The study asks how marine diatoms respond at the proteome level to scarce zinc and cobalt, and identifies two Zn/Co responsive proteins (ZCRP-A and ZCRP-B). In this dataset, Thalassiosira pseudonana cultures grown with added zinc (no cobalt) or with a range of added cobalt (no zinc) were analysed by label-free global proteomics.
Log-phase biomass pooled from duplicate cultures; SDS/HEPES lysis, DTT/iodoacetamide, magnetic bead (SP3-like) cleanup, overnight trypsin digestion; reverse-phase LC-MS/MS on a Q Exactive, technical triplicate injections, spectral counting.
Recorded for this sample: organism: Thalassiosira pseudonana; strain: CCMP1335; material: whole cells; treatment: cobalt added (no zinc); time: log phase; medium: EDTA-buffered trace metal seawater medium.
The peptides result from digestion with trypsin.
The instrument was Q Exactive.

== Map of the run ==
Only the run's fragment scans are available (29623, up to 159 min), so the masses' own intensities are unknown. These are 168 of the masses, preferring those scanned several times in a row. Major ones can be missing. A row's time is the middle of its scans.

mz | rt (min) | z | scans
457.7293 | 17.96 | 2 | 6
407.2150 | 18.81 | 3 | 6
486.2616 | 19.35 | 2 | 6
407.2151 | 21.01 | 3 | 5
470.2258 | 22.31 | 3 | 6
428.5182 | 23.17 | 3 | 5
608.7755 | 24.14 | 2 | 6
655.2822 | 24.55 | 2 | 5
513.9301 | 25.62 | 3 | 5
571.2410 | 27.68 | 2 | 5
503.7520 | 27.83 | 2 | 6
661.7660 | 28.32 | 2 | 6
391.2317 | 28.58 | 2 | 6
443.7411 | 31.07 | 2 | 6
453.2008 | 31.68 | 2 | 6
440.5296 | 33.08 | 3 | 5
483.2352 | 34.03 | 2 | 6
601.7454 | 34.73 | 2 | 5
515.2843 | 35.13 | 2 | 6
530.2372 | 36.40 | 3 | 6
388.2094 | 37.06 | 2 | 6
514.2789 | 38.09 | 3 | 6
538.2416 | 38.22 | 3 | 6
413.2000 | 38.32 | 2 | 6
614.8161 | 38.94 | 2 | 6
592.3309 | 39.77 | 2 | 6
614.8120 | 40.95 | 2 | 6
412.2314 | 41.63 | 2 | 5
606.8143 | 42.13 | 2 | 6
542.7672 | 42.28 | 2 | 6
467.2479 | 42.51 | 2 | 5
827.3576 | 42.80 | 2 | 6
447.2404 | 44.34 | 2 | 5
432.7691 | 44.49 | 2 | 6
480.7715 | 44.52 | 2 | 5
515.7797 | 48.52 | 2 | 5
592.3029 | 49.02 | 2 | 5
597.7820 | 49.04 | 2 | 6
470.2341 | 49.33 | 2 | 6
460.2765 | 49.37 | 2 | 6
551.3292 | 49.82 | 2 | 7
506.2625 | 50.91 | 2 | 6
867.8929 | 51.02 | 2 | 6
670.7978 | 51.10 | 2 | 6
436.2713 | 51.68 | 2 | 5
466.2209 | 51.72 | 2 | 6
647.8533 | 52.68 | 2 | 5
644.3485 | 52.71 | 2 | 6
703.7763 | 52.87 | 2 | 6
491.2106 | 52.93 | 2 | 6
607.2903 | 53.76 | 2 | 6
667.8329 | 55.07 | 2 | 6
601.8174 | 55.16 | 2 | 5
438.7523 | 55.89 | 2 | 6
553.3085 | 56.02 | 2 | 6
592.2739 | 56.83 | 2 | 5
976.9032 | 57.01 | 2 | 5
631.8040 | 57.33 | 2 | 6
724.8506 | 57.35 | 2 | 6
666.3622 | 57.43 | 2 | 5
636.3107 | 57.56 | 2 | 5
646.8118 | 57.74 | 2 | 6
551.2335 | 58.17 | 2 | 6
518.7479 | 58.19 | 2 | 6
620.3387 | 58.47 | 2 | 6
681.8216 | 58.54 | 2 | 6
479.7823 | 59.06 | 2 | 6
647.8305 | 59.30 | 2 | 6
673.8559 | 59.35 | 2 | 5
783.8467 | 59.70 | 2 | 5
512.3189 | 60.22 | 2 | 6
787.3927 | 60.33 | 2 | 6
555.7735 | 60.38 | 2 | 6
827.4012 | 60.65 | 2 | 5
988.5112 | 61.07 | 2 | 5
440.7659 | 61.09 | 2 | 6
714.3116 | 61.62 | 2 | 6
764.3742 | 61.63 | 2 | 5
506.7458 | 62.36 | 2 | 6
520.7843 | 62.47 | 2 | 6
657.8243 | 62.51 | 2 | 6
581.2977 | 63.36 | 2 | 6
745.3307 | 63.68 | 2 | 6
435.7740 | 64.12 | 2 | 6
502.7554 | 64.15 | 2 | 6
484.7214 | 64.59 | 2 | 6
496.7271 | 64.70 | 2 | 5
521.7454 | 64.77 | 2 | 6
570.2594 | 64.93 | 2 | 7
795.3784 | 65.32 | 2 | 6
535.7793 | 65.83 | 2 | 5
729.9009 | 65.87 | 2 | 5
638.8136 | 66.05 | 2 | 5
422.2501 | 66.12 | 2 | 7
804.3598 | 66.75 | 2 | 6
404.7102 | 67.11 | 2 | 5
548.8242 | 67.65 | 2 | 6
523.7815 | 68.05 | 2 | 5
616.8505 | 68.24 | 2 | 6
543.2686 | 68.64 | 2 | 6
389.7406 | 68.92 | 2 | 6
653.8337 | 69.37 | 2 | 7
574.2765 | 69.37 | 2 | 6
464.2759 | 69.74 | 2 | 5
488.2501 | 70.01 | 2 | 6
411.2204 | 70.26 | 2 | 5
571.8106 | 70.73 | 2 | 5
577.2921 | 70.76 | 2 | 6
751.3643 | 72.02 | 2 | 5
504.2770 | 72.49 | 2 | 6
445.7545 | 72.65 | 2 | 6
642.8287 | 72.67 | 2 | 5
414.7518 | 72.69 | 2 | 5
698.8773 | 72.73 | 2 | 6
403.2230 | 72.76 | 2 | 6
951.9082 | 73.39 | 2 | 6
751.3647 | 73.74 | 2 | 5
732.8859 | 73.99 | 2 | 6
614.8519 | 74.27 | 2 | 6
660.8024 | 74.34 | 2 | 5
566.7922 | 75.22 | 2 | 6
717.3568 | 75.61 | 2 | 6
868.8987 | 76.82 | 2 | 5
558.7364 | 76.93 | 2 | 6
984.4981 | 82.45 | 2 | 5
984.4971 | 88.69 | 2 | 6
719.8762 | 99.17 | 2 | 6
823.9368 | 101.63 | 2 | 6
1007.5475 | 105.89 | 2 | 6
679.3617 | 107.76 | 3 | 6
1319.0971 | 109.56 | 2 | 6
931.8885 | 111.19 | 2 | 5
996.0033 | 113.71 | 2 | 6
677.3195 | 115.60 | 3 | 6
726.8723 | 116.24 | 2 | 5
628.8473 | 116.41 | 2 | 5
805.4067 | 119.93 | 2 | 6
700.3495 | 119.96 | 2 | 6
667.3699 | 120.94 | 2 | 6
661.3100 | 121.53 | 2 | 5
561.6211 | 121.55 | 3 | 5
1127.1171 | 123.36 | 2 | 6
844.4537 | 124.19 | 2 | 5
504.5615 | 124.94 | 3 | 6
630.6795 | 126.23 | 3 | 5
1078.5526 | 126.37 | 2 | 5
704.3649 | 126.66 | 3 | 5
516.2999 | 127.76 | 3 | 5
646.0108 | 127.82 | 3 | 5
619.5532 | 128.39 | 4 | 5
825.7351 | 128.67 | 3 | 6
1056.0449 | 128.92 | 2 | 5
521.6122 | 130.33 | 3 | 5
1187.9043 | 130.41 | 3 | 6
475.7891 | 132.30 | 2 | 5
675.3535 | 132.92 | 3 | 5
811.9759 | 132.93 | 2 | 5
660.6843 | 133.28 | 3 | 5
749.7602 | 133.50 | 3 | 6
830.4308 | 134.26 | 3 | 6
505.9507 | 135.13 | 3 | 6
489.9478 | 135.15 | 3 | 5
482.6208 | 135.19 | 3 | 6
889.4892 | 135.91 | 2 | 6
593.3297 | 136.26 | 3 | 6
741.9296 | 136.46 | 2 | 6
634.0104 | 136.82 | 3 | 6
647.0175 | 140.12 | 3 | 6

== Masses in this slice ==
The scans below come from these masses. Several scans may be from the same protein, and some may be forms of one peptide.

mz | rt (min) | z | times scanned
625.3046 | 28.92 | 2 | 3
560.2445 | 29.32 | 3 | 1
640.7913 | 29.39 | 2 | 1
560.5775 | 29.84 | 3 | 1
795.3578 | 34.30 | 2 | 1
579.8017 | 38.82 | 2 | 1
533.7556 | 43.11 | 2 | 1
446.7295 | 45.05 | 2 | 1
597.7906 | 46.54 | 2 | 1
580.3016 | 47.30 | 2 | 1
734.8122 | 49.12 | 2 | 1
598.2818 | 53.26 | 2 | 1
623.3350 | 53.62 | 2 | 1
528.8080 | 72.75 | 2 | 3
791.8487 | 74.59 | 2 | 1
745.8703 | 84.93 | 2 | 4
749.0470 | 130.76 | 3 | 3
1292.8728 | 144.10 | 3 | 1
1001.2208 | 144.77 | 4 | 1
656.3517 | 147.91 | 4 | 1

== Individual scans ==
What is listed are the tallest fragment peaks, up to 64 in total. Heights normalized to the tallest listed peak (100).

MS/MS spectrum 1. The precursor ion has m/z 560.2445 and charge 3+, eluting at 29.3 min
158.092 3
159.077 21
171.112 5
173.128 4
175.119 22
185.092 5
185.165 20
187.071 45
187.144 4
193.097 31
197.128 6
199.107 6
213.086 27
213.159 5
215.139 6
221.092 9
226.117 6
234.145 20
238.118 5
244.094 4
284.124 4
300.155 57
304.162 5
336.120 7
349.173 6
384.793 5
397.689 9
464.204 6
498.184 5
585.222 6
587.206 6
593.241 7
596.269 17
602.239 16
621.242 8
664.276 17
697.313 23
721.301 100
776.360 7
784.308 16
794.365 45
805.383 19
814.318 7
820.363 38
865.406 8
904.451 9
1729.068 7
Explained peaks: 175.119 (y1); 304.162 (y2); 596.269 (y4); 697.313 (y5); 794.365 (y6); 397.689 (y6²⁺); 865.406 (y7); 602.239 (b5); 814.318 (b7); 158.092 (y1-NH3); 776.360 (y6-H2O); 226.117 (b2-H2O); 585.222 (b5-NH3); 284.124 (int. PDA)
Match: DKDENPDAPTYEER
Assignment confidence: confident

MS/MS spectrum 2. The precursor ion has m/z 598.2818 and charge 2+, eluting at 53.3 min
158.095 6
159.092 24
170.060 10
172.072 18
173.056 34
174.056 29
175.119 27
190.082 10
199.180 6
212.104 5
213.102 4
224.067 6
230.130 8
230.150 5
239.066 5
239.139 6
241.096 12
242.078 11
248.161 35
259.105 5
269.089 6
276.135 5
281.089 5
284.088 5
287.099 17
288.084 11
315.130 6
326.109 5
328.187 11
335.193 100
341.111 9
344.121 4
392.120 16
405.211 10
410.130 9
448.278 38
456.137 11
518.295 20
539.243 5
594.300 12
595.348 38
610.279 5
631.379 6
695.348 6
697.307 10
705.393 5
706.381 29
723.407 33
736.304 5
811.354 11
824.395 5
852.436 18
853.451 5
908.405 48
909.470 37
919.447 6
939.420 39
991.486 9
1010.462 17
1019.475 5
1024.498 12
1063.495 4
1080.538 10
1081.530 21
Explained peaks: 248.161 (y2); 335.193 (y3); 448.278 (y4); 595.348 (y5); 723.407 (y6); 909.470 (y8); 1024.498 (y9); 172.072 (b2); 287.099 (b3); 344.121 (b4); 230.150 (y2-H2O); 705.393 (y6-H2O); 706.381 (y6-NH3); 269.089 (b3-H2O); 326.109 (b4-H2O); 456.137 (b5-NH3); 259.105 (a3); 173.056 (int. GN[Deamidated]); 276.135 (int. QF); 315.130 (int. GEQ)
Match: NGN[Deamidated]GEQFLSTK
Assignment confidence: likely
Could also be: N[Deamidated]GNGEQFLSTK (unlikely)
Localization is not certain.

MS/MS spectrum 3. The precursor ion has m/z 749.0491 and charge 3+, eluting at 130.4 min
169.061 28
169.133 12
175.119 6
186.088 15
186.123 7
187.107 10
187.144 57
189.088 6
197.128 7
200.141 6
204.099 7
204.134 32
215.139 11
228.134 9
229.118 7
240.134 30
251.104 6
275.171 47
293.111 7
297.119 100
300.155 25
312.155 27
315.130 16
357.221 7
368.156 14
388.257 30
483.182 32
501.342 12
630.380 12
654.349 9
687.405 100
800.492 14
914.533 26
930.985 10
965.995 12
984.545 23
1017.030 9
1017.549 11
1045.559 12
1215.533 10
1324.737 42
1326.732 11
Explained peaks: 204.134 (y2); 275.171 (y3); 388.257 (y4); 501.342 (y5); 630.380 (y6); 687.405 (y7); 800.492 (y8); 914.533 (y9); 1324.737 (y13); 965.995 (y18²⁺); 315.130 (b3); 186.123 (y2-H2O); 187.107 (y2-NH3); 169.061 (b2-H2O); 297.119 (b3-H2O); 368.156 (b4-H2O); 483.182 (b5-H2O); 1215.533 (b11-NH3); 169.133 (int. PV-CO); 186.088 (int. GQ); 197.128 (int. PV); 200.141 (int. NI-CO); 228.134 (int. NI); 300.155 (int. IGE); 312.155 (int. PVD)
Match: EGQADYEKPVDVNIGELIAGK
Assignment confidence: confident

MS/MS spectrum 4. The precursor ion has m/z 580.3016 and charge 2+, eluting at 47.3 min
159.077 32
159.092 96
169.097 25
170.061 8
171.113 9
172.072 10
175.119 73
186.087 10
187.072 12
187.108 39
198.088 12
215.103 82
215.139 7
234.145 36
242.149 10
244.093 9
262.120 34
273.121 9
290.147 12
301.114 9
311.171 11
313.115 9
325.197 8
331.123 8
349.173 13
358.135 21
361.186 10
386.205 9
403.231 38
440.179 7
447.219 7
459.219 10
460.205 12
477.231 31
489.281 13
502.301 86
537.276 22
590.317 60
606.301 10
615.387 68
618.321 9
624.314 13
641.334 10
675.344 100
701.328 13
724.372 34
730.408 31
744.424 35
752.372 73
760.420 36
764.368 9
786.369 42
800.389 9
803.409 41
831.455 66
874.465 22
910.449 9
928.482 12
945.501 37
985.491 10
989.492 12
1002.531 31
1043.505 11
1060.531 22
Explained peaks: 234.145 (y2); 349.173 (y3); 477.231 (y4); 590.317 (y5); 760.420 (y7); 874.465 (y8); 945.501 (y9); 1060.531 (y10); 215.103 (b2); 459.219 (y4-H2O); 460.205 (y4-NH3); 928.482 (y9-NH3); 1043.505 (y10-NH3); 440.179 (b5-NH3); 187.108 (a2); 301.114 (int. DAN); 313.115 (int. QDS-H2O); 331.123 (int. QDS); 358.135 (int. DANG)
Match: VDANGIIQDSK
Assignment confidence: confident

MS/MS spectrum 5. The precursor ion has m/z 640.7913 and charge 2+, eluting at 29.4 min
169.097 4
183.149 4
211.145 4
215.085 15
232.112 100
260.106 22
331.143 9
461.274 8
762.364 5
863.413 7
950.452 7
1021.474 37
Explained peaks: 461.274 (y4); 762.364 (y7); 863.413 (y8); 950.452 (y9); 1021.474 (y10); 260.106 (b2); 331.143 (b3); 232.112 (a2)
Match: C[Carbamidomethyl]VASTDADSNLK
Assignment confidence: probable

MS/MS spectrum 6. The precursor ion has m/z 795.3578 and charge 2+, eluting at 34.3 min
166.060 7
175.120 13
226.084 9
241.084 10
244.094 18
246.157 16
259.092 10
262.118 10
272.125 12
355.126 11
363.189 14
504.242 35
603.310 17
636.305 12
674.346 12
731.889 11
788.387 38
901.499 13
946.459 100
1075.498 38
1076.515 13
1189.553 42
Explained peaks: 175.120 (y1); 246.157 (y2); 504.242 (y4); 603.310 (y5); 674.346 (y6); 788.387 (y7); 946.459 (y9); 1075.498 (y10); 1189.553 (y11); 272.125 (b3); 226.084 (int. EN-H2O); 241.084 (int. EE-H2O); 244.094 (int. EN); 259.092 (int. EE)
Match: AAEENEGTNAVEEAR
Assignment confidence: confident

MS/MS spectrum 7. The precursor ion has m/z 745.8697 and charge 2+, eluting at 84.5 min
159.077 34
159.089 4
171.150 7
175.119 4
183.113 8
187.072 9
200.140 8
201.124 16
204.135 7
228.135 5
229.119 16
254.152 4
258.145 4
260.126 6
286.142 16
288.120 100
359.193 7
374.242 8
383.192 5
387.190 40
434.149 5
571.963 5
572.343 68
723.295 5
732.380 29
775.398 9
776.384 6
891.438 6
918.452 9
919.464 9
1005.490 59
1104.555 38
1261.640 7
Explained peaks: 204.135 (y2); 374.242 (y4); 572.343 (y6); 732.380 (y7); 918.452 (y8); 1005.490 (y9); 1104.555 (y10); 159.077 (b2); 288.120 (b3); 387.190 (b4); 260.126 (a3); 359.193 (a4); 187.072 (int. GE); 201.124 (int. EV-CO); 228.135 (int. GLG); 229.119 (int. EV); 286.142 (int. GEV); 434.149 (int. SWC[Carbamidomethyl])
Match: TGEVVSWC[Carbamidomethyl]PTGLGK
Assignment confidence: confident

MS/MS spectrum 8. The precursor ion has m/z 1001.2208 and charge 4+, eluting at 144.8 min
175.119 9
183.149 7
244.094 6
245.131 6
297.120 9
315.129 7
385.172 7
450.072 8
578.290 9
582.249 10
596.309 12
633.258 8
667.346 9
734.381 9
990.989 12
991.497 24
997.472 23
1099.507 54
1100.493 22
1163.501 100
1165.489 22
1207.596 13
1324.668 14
Explained peaks: 175.119 (y1); 1163.501 (y11); 582.249 (y11²⁺); 315.129 (b3); 596.309 (b6); 667.346 (b7); 1099.507 (y11-CH4SO); 297.120 (b3-H2O); 578.290 (b6-H2O); 244.094 (int. EN); 245.131 (int. ML); 385.172 (int. PSAE)
Match: EANPALATELENAVADVTPSAEEMLASIPEM[Oxidation]GDAAEATR as its M+1 isotope
Assignment confidence: possible
Could also be: EANPALATELEN[Deamidated]AVADVTPSAEEMLASIPEM[Oxidation]GDAAEATR (unlikely)
Either deamidation, or the instrument picked a heavier isotope.

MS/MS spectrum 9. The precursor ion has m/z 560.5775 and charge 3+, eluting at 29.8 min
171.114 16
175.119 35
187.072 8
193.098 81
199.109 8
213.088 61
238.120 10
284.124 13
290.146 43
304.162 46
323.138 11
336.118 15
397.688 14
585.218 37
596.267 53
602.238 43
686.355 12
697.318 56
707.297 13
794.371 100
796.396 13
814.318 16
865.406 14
Explained peaks: 175.119 (y1); 304.162 (y2); 596.267 (y4); 697.318 (y5); 794.371 (y6); 397.688 (y6²⁺); 865.406 (y7); 602.238 (b5); 814.318 (b7); 585.218 (b5-NH3); 171.114 (int. PT-CO); 187.072 (int. DA); 199.109 (int. PT); 213.088 (int. PD); 284.124 (int. PDA)
Match: DKDENPDAPTYEER as its M+1 isotope
Assignment confidence: confident

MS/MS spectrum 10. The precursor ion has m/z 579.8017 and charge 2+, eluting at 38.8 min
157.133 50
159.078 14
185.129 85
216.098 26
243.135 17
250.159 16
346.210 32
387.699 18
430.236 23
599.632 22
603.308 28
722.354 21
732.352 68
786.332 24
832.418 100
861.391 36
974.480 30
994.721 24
Explained peaks: 346.210 (y3); 603.308 (y5); 732.352 (y6); 861.391 (y7); 974.480 (y8); 185.129 (b2); 157.133 (a2); 243.135 (int. LE)
Match: LALEEEQAQK
Assignment confidence: confident

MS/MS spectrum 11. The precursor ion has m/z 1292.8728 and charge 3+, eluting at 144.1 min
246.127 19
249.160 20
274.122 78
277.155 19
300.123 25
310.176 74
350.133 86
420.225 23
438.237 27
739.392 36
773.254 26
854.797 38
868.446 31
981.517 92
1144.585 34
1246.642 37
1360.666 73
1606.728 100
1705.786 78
Explained peaks: 310.176 (y2); 438.237 (y3); 739.392 (y6); 868.446 (y7); 981.517 (y8); 1144.585 (y9); 1360.666 (y11); 1606.728 (y13); 1705.786 (y14); 274.122 (b2); 420.225 (y3-H2O); 246.127 (a2); 249.160 (int. YI-CO); 277.155 (int. YI); 350.133 (int. YGE)
Match: LC[Carbamidomethyl]PDSSC[Carbamidomethyl]SSC[Carbamidomethyl]NYNYGEYIVDMDTYLESTLQYK as its M+1 isotope
Assignment confidence: likely
Could also be: LC[Carbamidomethyl]PDSSC[Carbamidomethyl]SSC[Carbamidomethyl]NYN[Deamidated]YGEYIVDMDTYLESTLQYK (unlikely); LC[Carbamidomethyl]PDSSC[Carbamidomethyl]SSC[Carbamidomethyl]N[Deamidated]YNYGEYIVDMDTYLESTLQYK (unlikely)
Either deamidation, or the instrument picked a heavier isotope.

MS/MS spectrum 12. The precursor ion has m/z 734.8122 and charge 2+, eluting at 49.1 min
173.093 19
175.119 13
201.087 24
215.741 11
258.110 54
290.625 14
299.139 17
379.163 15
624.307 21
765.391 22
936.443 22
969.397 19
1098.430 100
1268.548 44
Explained peaks: 175.119 (y1); 624.307 (y5); 969.397 (y8); 1098.430 (y9); 1268.548 (y11); 201.087 (b2); 258.110 (b3); 173.093 (a2)
Match: AEGIEDDDSNFTR
Assignment confidence: confident

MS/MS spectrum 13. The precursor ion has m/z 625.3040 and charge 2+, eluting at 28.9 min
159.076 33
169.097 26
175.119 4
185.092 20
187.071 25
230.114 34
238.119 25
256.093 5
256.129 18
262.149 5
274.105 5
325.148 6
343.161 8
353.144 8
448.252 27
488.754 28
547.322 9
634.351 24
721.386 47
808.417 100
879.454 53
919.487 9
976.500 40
Explained peaks: 175.119 (y1); 262.149 (y2); 448.252 (y4); 547.322 (y5); 634.351 (y6); 721.386 (y7); 808.417 (y8); 879.454 (y9); 976.500 (y10); 488.754 (y10²⁺); 187.071 (b2); 274.105 (b3); 256.093 (b3-H2O); 353.144 (b4-H2O); 159.076 (a2); 169.097 (int. PA); 185.092 (int. SP); 238.119 (int. SPA-H2O); 256.129 (int. SPA); 343.161 (int. SPAS)
Match: ADSPASSSVSVSR
Assignment confidence: confident

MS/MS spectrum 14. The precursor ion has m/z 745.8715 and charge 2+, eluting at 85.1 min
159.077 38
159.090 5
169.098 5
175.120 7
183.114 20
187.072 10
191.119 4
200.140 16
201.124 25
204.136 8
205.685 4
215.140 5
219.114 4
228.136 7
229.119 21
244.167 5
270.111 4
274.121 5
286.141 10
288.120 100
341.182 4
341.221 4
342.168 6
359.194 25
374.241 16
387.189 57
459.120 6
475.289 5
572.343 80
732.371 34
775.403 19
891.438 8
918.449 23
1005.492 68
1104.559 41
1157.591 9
The same precursor as scan 7. Shared peaks include that scan's b4, y2, y4, y6, y7, y8, y9 and y10.
Explained peaks: 204.136 (y2); 374.241 (y4); 475.289 (y5); 572.343 (y6); 732.371 (y7); 918.449 (y8); 1005.492 (y9); 1104.559 (y10); 159.077 (b2); 288.120 (b3); 387.189 (b4); 270.111 (b3-H2O); 359.194 (a4); 187.072 (int. GE); 201.124 (int. EV-CO); 228.136 (int. GLG); 229.119 (int. EV); 274.121 (int. SW); 286.141 (int. GEV)
Match: TGEVVSWC[Carbamidomethyl]PTGLGK
Assignment confidence: confident

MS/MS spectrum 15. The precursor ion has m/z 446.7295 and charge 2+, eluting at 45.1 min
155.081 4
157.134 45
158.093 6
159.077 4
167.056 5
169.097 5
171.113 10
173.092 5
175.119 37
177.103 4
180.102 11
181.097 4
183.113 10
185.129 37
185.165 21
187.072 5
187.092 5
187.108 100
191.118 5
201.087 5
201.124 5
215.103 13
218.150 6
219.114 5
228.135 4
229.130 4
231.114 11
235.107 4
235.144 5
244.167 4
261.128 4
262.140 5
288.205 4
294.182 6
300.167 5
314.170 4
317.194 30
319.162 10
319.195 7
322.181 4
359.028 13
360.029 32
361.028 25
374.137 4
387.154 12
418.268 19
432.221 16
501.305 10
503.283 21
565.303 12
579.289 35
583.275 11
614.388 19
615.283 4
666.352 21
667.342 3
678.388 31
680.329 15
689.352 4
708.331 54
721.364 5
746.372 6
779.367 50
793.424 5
Explained peaks: 175.119 (y1); 317.194 (y3); 432.221 (y4); 579.289 (y5); 708.331 (y6); 779.367 (y7); 185.129 (b2); 314.170 (b3); 158.093 (y1-NH3); 229.130 (y2-NH3); 300.167 (y3-NH3); 157.134 (a2)
Match: LAEFDAAR
Assignment confidence: confident

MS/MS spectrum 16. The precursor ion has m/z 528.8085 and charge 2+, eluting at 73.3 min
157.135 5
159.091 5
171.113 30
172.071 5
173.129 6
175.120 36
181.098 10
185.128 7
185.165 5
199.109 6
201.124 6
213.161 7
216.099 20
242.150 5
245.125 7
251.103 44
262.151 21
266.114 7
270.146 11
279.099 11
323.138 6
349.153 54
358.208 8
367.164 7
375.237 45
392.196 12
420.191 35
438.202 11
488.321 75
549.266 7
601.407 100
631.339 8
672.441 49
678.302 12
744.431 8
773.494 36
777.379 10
Explained peaks: 175.120 (y1); 262.151 (y2); 375.237 (y3); 488.321 (y4); 601.407 (y5); 672.441 (y6); 773.494 (y7); 245.125 (y2-NH3); 358.208 (y3-NH3); 266.114 (b3-H2O); 367.164 (b4-H2O); 438.202 (b5-H2O); 157.135 (int. AL-CO); 171.113 (int. PT-CO); 173.129 (int. LS-CO); 181.098 (int. PT-H2O); 185.128 (int. AL); 199.109 (int. PT); 201.124 (int. LS); 270.146 (int. PTA)
Match: EGPTALILSR
Assignment confidence: confident

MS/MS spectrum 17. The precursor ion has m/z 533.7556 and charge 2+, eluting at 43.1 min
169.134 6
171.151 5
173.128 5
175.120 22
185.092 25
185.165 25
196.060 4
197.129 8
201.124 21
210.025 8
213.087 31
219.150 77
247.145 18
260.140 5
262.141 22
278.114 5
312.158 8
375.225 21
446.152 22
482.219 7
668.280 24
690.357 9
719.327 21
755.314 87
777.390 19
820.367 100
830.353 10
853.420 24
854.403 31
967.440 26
Explained peaks: 262.141 (y2); 375.225 (y3); 719.327 (y6); 820.367 (y7); 967.440 (y8); 247.145 (b2); 219.150 (a2); 446.152 (int. TNDD)
Match: VFTNDDLDK
Assignment confidence: confident

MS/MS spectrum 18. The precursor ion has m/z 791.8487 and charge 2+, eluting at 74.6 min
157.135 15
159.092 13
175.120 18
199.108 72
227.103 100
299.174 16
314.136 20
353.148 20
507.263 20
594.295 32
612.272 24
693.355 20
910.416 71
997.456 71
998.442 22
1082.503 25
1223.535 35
Explained peaks: 507.263 (y4); 594.295 (y5); 693.355 (y6); 910.416 (y8); 997.456 (y9); 1223.535 (y11); 612.272 (y11²⁺); 199.108 (int. PE-CO); 227.103 (int. PE); 314.136 (int. PES)
Match: [Gln->pyro-Glu]-QTFPESGC[Carbamidomethyl]VSSC[Carbamidomethyl]LK
Assignment confidence: probable

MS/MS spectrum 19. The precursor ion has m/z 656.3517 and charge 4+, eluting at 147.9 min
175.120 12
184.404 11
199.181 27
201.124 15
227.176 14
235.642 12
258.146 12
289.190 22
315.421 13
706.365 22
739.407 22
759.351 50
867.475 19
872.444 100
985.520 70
Explained peaks: 289.190 (y3); 739.407 (y7); 867.475 (y8); 706.365 (y14²⁺); 258.146 (b2); 759.351 (b7); 872.444 (b8); 985.520 (b9); 201.124 (y2-NH3); 199.181 (int. LI-CO); 227.176 (int. LI)
Match: KESADLDLIIIATGSEVQHALEAAK
Assignment confidence: probable

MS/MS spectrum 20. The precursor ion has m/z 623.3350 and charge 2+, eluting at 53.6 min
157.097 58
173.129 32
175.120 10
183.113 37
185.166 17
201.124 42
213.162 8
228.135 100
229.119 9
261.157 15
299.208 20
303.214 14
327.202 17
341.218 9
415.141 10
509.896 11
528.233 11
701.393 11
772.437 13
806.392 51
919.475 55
Explained peaks: 261.157 (y2); 806.392 (y7); 919.475 (y8); 157.097 (b2); 228.135 (b3); 327.202 (b4); 299.208 (a4); 173.129 (int. SL-CO); 183.113 (int. SL-H2O); 201.124 (int. SL); 229.119 (int. ID); 341.218 (int. GAVI)
Match: VGAVIDETSLNK
Assignment confidence: probable

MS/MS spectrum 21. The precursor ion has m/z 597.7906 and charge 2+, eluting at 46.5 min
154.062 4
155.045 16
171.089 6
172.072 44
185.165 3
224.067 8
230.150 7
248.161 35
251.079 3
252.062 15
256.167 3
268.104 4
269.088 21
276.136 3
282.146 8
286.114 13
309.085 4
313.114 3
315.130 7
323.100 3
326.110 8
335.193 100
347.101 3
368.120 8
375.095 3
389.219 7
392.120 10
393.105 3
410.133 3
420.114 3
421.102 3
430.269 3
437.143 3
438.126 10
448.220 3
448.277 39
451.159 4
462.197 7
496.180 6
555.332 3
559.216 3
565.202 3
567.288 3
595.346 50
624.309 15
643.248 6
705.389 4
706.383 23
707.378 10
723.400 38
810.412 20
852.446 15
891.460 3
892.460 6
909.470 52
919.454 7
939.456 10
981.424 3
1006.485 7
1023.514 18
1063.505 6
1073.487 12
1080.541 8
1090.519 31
Explained peaks: 248.161 (y2); 335.193 (y3); 448.277 (y4); 595.346 (y5); 723.400 (y6); 852.446 (y7); 909.470 (y8); 1023.514 (y9); 1080.541 (y10); 172.072 (b2); 286.114 (b3); 230.150 (y2-H2O); 430.269 (y4-H2O); 705.389 (y6-H2O); 706.383 (y6-NH3); 891.460 (y8-H2O); 1006.485 (y9-NH3); 1063.505 (y10-NH3); 154.062 (b2-H2O); 155.045 (b2-NH3); 268.104 (b3-H2O); 269.088 (b3-NH3); 326.110 (b4-NH3); 276.136 (int. QF); 315.130 (int. GEQ); 389.219 (int. QFL); 462.197 (int. GEQF)
Match: NGNGEQFLSTK
Assignment confidence: confident

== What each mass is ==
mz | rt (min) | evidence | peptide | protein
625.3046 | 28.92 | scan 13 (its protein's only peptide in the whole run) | ADSPASSSVSVSR | Uncharacterized protein (B8C4K7) (rests on one peptide)
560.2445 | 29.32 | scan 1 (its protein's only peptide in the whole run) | DKDENPDAPTYEER | H/ACA ribonucleoprotein complex subunit 2 (B8CCB5) (rests on one peptide)
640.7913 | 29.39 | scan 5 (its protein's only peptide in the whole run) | C[Carbamidomethyl]VASTDADSNLK | 6-phosphogluconolactonase (B8C1W9) (rests on one peptide)
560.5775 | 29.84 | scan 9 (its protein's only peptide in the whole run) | DKDENPDAPTYEER as its M+1 isotope | H/ACA ribonucleoprotein complex subunit 2 (B8CCB5) (rests on one peptide)
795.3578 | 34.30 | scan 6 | AAEENEGTNAVEEAR | SAP domain-containing protein (B8C859)
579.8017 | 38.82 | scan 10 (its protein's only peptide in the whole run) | LALEEEQAQK | TOG domain-containing protein (B8C3P2) (rests on one peptide)
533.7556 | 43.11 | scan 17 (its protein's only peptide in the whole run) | VFTNDDLDK | guanylate kinase (B8BXT9) (rests on one peptide)
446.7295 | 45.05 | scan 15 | LAEFDAAR | SAP domain-containing protein (B8C859)
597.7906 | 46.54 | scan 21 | NGNGEQFLSTK | Uncharacterized protein (B8CBQ8)
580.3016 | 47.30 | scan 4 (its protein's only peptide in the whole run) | VDANGIIQDSK | NifU like N terminal domain, iron (B8C7U0) (rests on one peptide)
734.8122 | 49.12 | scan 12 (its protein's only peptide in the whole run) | AEGIEDDDSNFTR | prephenate dehydratase (B8BQH6) (rests on one peptide)
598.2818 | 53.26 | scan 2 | NGN[Deamidated]GEQFLSTK (site uncertain) | Uncharacterized protein (B8CBQ8)
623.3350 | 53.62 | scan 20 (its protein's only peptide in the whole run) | VGAVIDETSLNK | methylmalonate-semialdehyde dehydrogenase (CoA acylating) (B8CDU2) (rests on one peptide)
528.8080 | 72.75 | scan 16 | EGPTALILSR | TKT2
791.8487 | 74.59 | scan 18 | [Gln->pyro-Glu]-QTFPESGC[Carbamidomethyl]VSSC[Carbamidomethyl]LK | Uncharacterized protein (B8CBQ8)
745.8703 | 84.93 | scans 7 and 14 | TGEVVSWC[Carbamidomethyl]PTGLGK | Rieske domain-containing protein (B8CBE4)
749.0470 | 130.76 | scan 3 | EGQADYEKPVDVNIGELIAGK | Thioredoxin domain-containing protein (B8C6V9)
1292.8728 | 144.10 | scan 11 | LC[Carbamidomethyl]PDSSC[Carbamidomethyl]SSC[Carbamidomethyl]NYNYGEYIVDMDTYLESTLQYK as its M+1 isotope (uncertain) | Uncharacterized protein (B8CBQ8)
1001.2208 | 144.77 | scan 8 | EANPALATELENAVADVTPSAEEMLASIPEM[Oxidation]GDAAEATR as its M+1 isotope (only a guess) | TKT2, if the peptide is right
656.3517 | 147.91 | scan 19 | KESADLDLIIIATGSEVQHALEAAK | TKT2

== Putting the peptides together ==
- Scans 2, 11, 18 and 21: 3 peptides of Uncharacterized protein (THAPSDRAFT_24710, B8CBQ8, Thalassiosira pseudonana). These scans cover residues 85-95, 102-133 and 275-288 of its 426 residues.
- Scans 6 and 15: 2 peptides of SAP domain-containing protein (THAPSDRAFT_8015, B8C859, Thalassiosira pseudonana). These scans cover residues 30-37 and 172-186 of its 260 residues.
- Scans 16 and 19: 2 peptides of Transketolase (TKT2, B8BTR4, Thalassiosira pseudonana). These scans cover residues 516-525 and 552-576 of its 663 residues. Scan 8 may belong here too.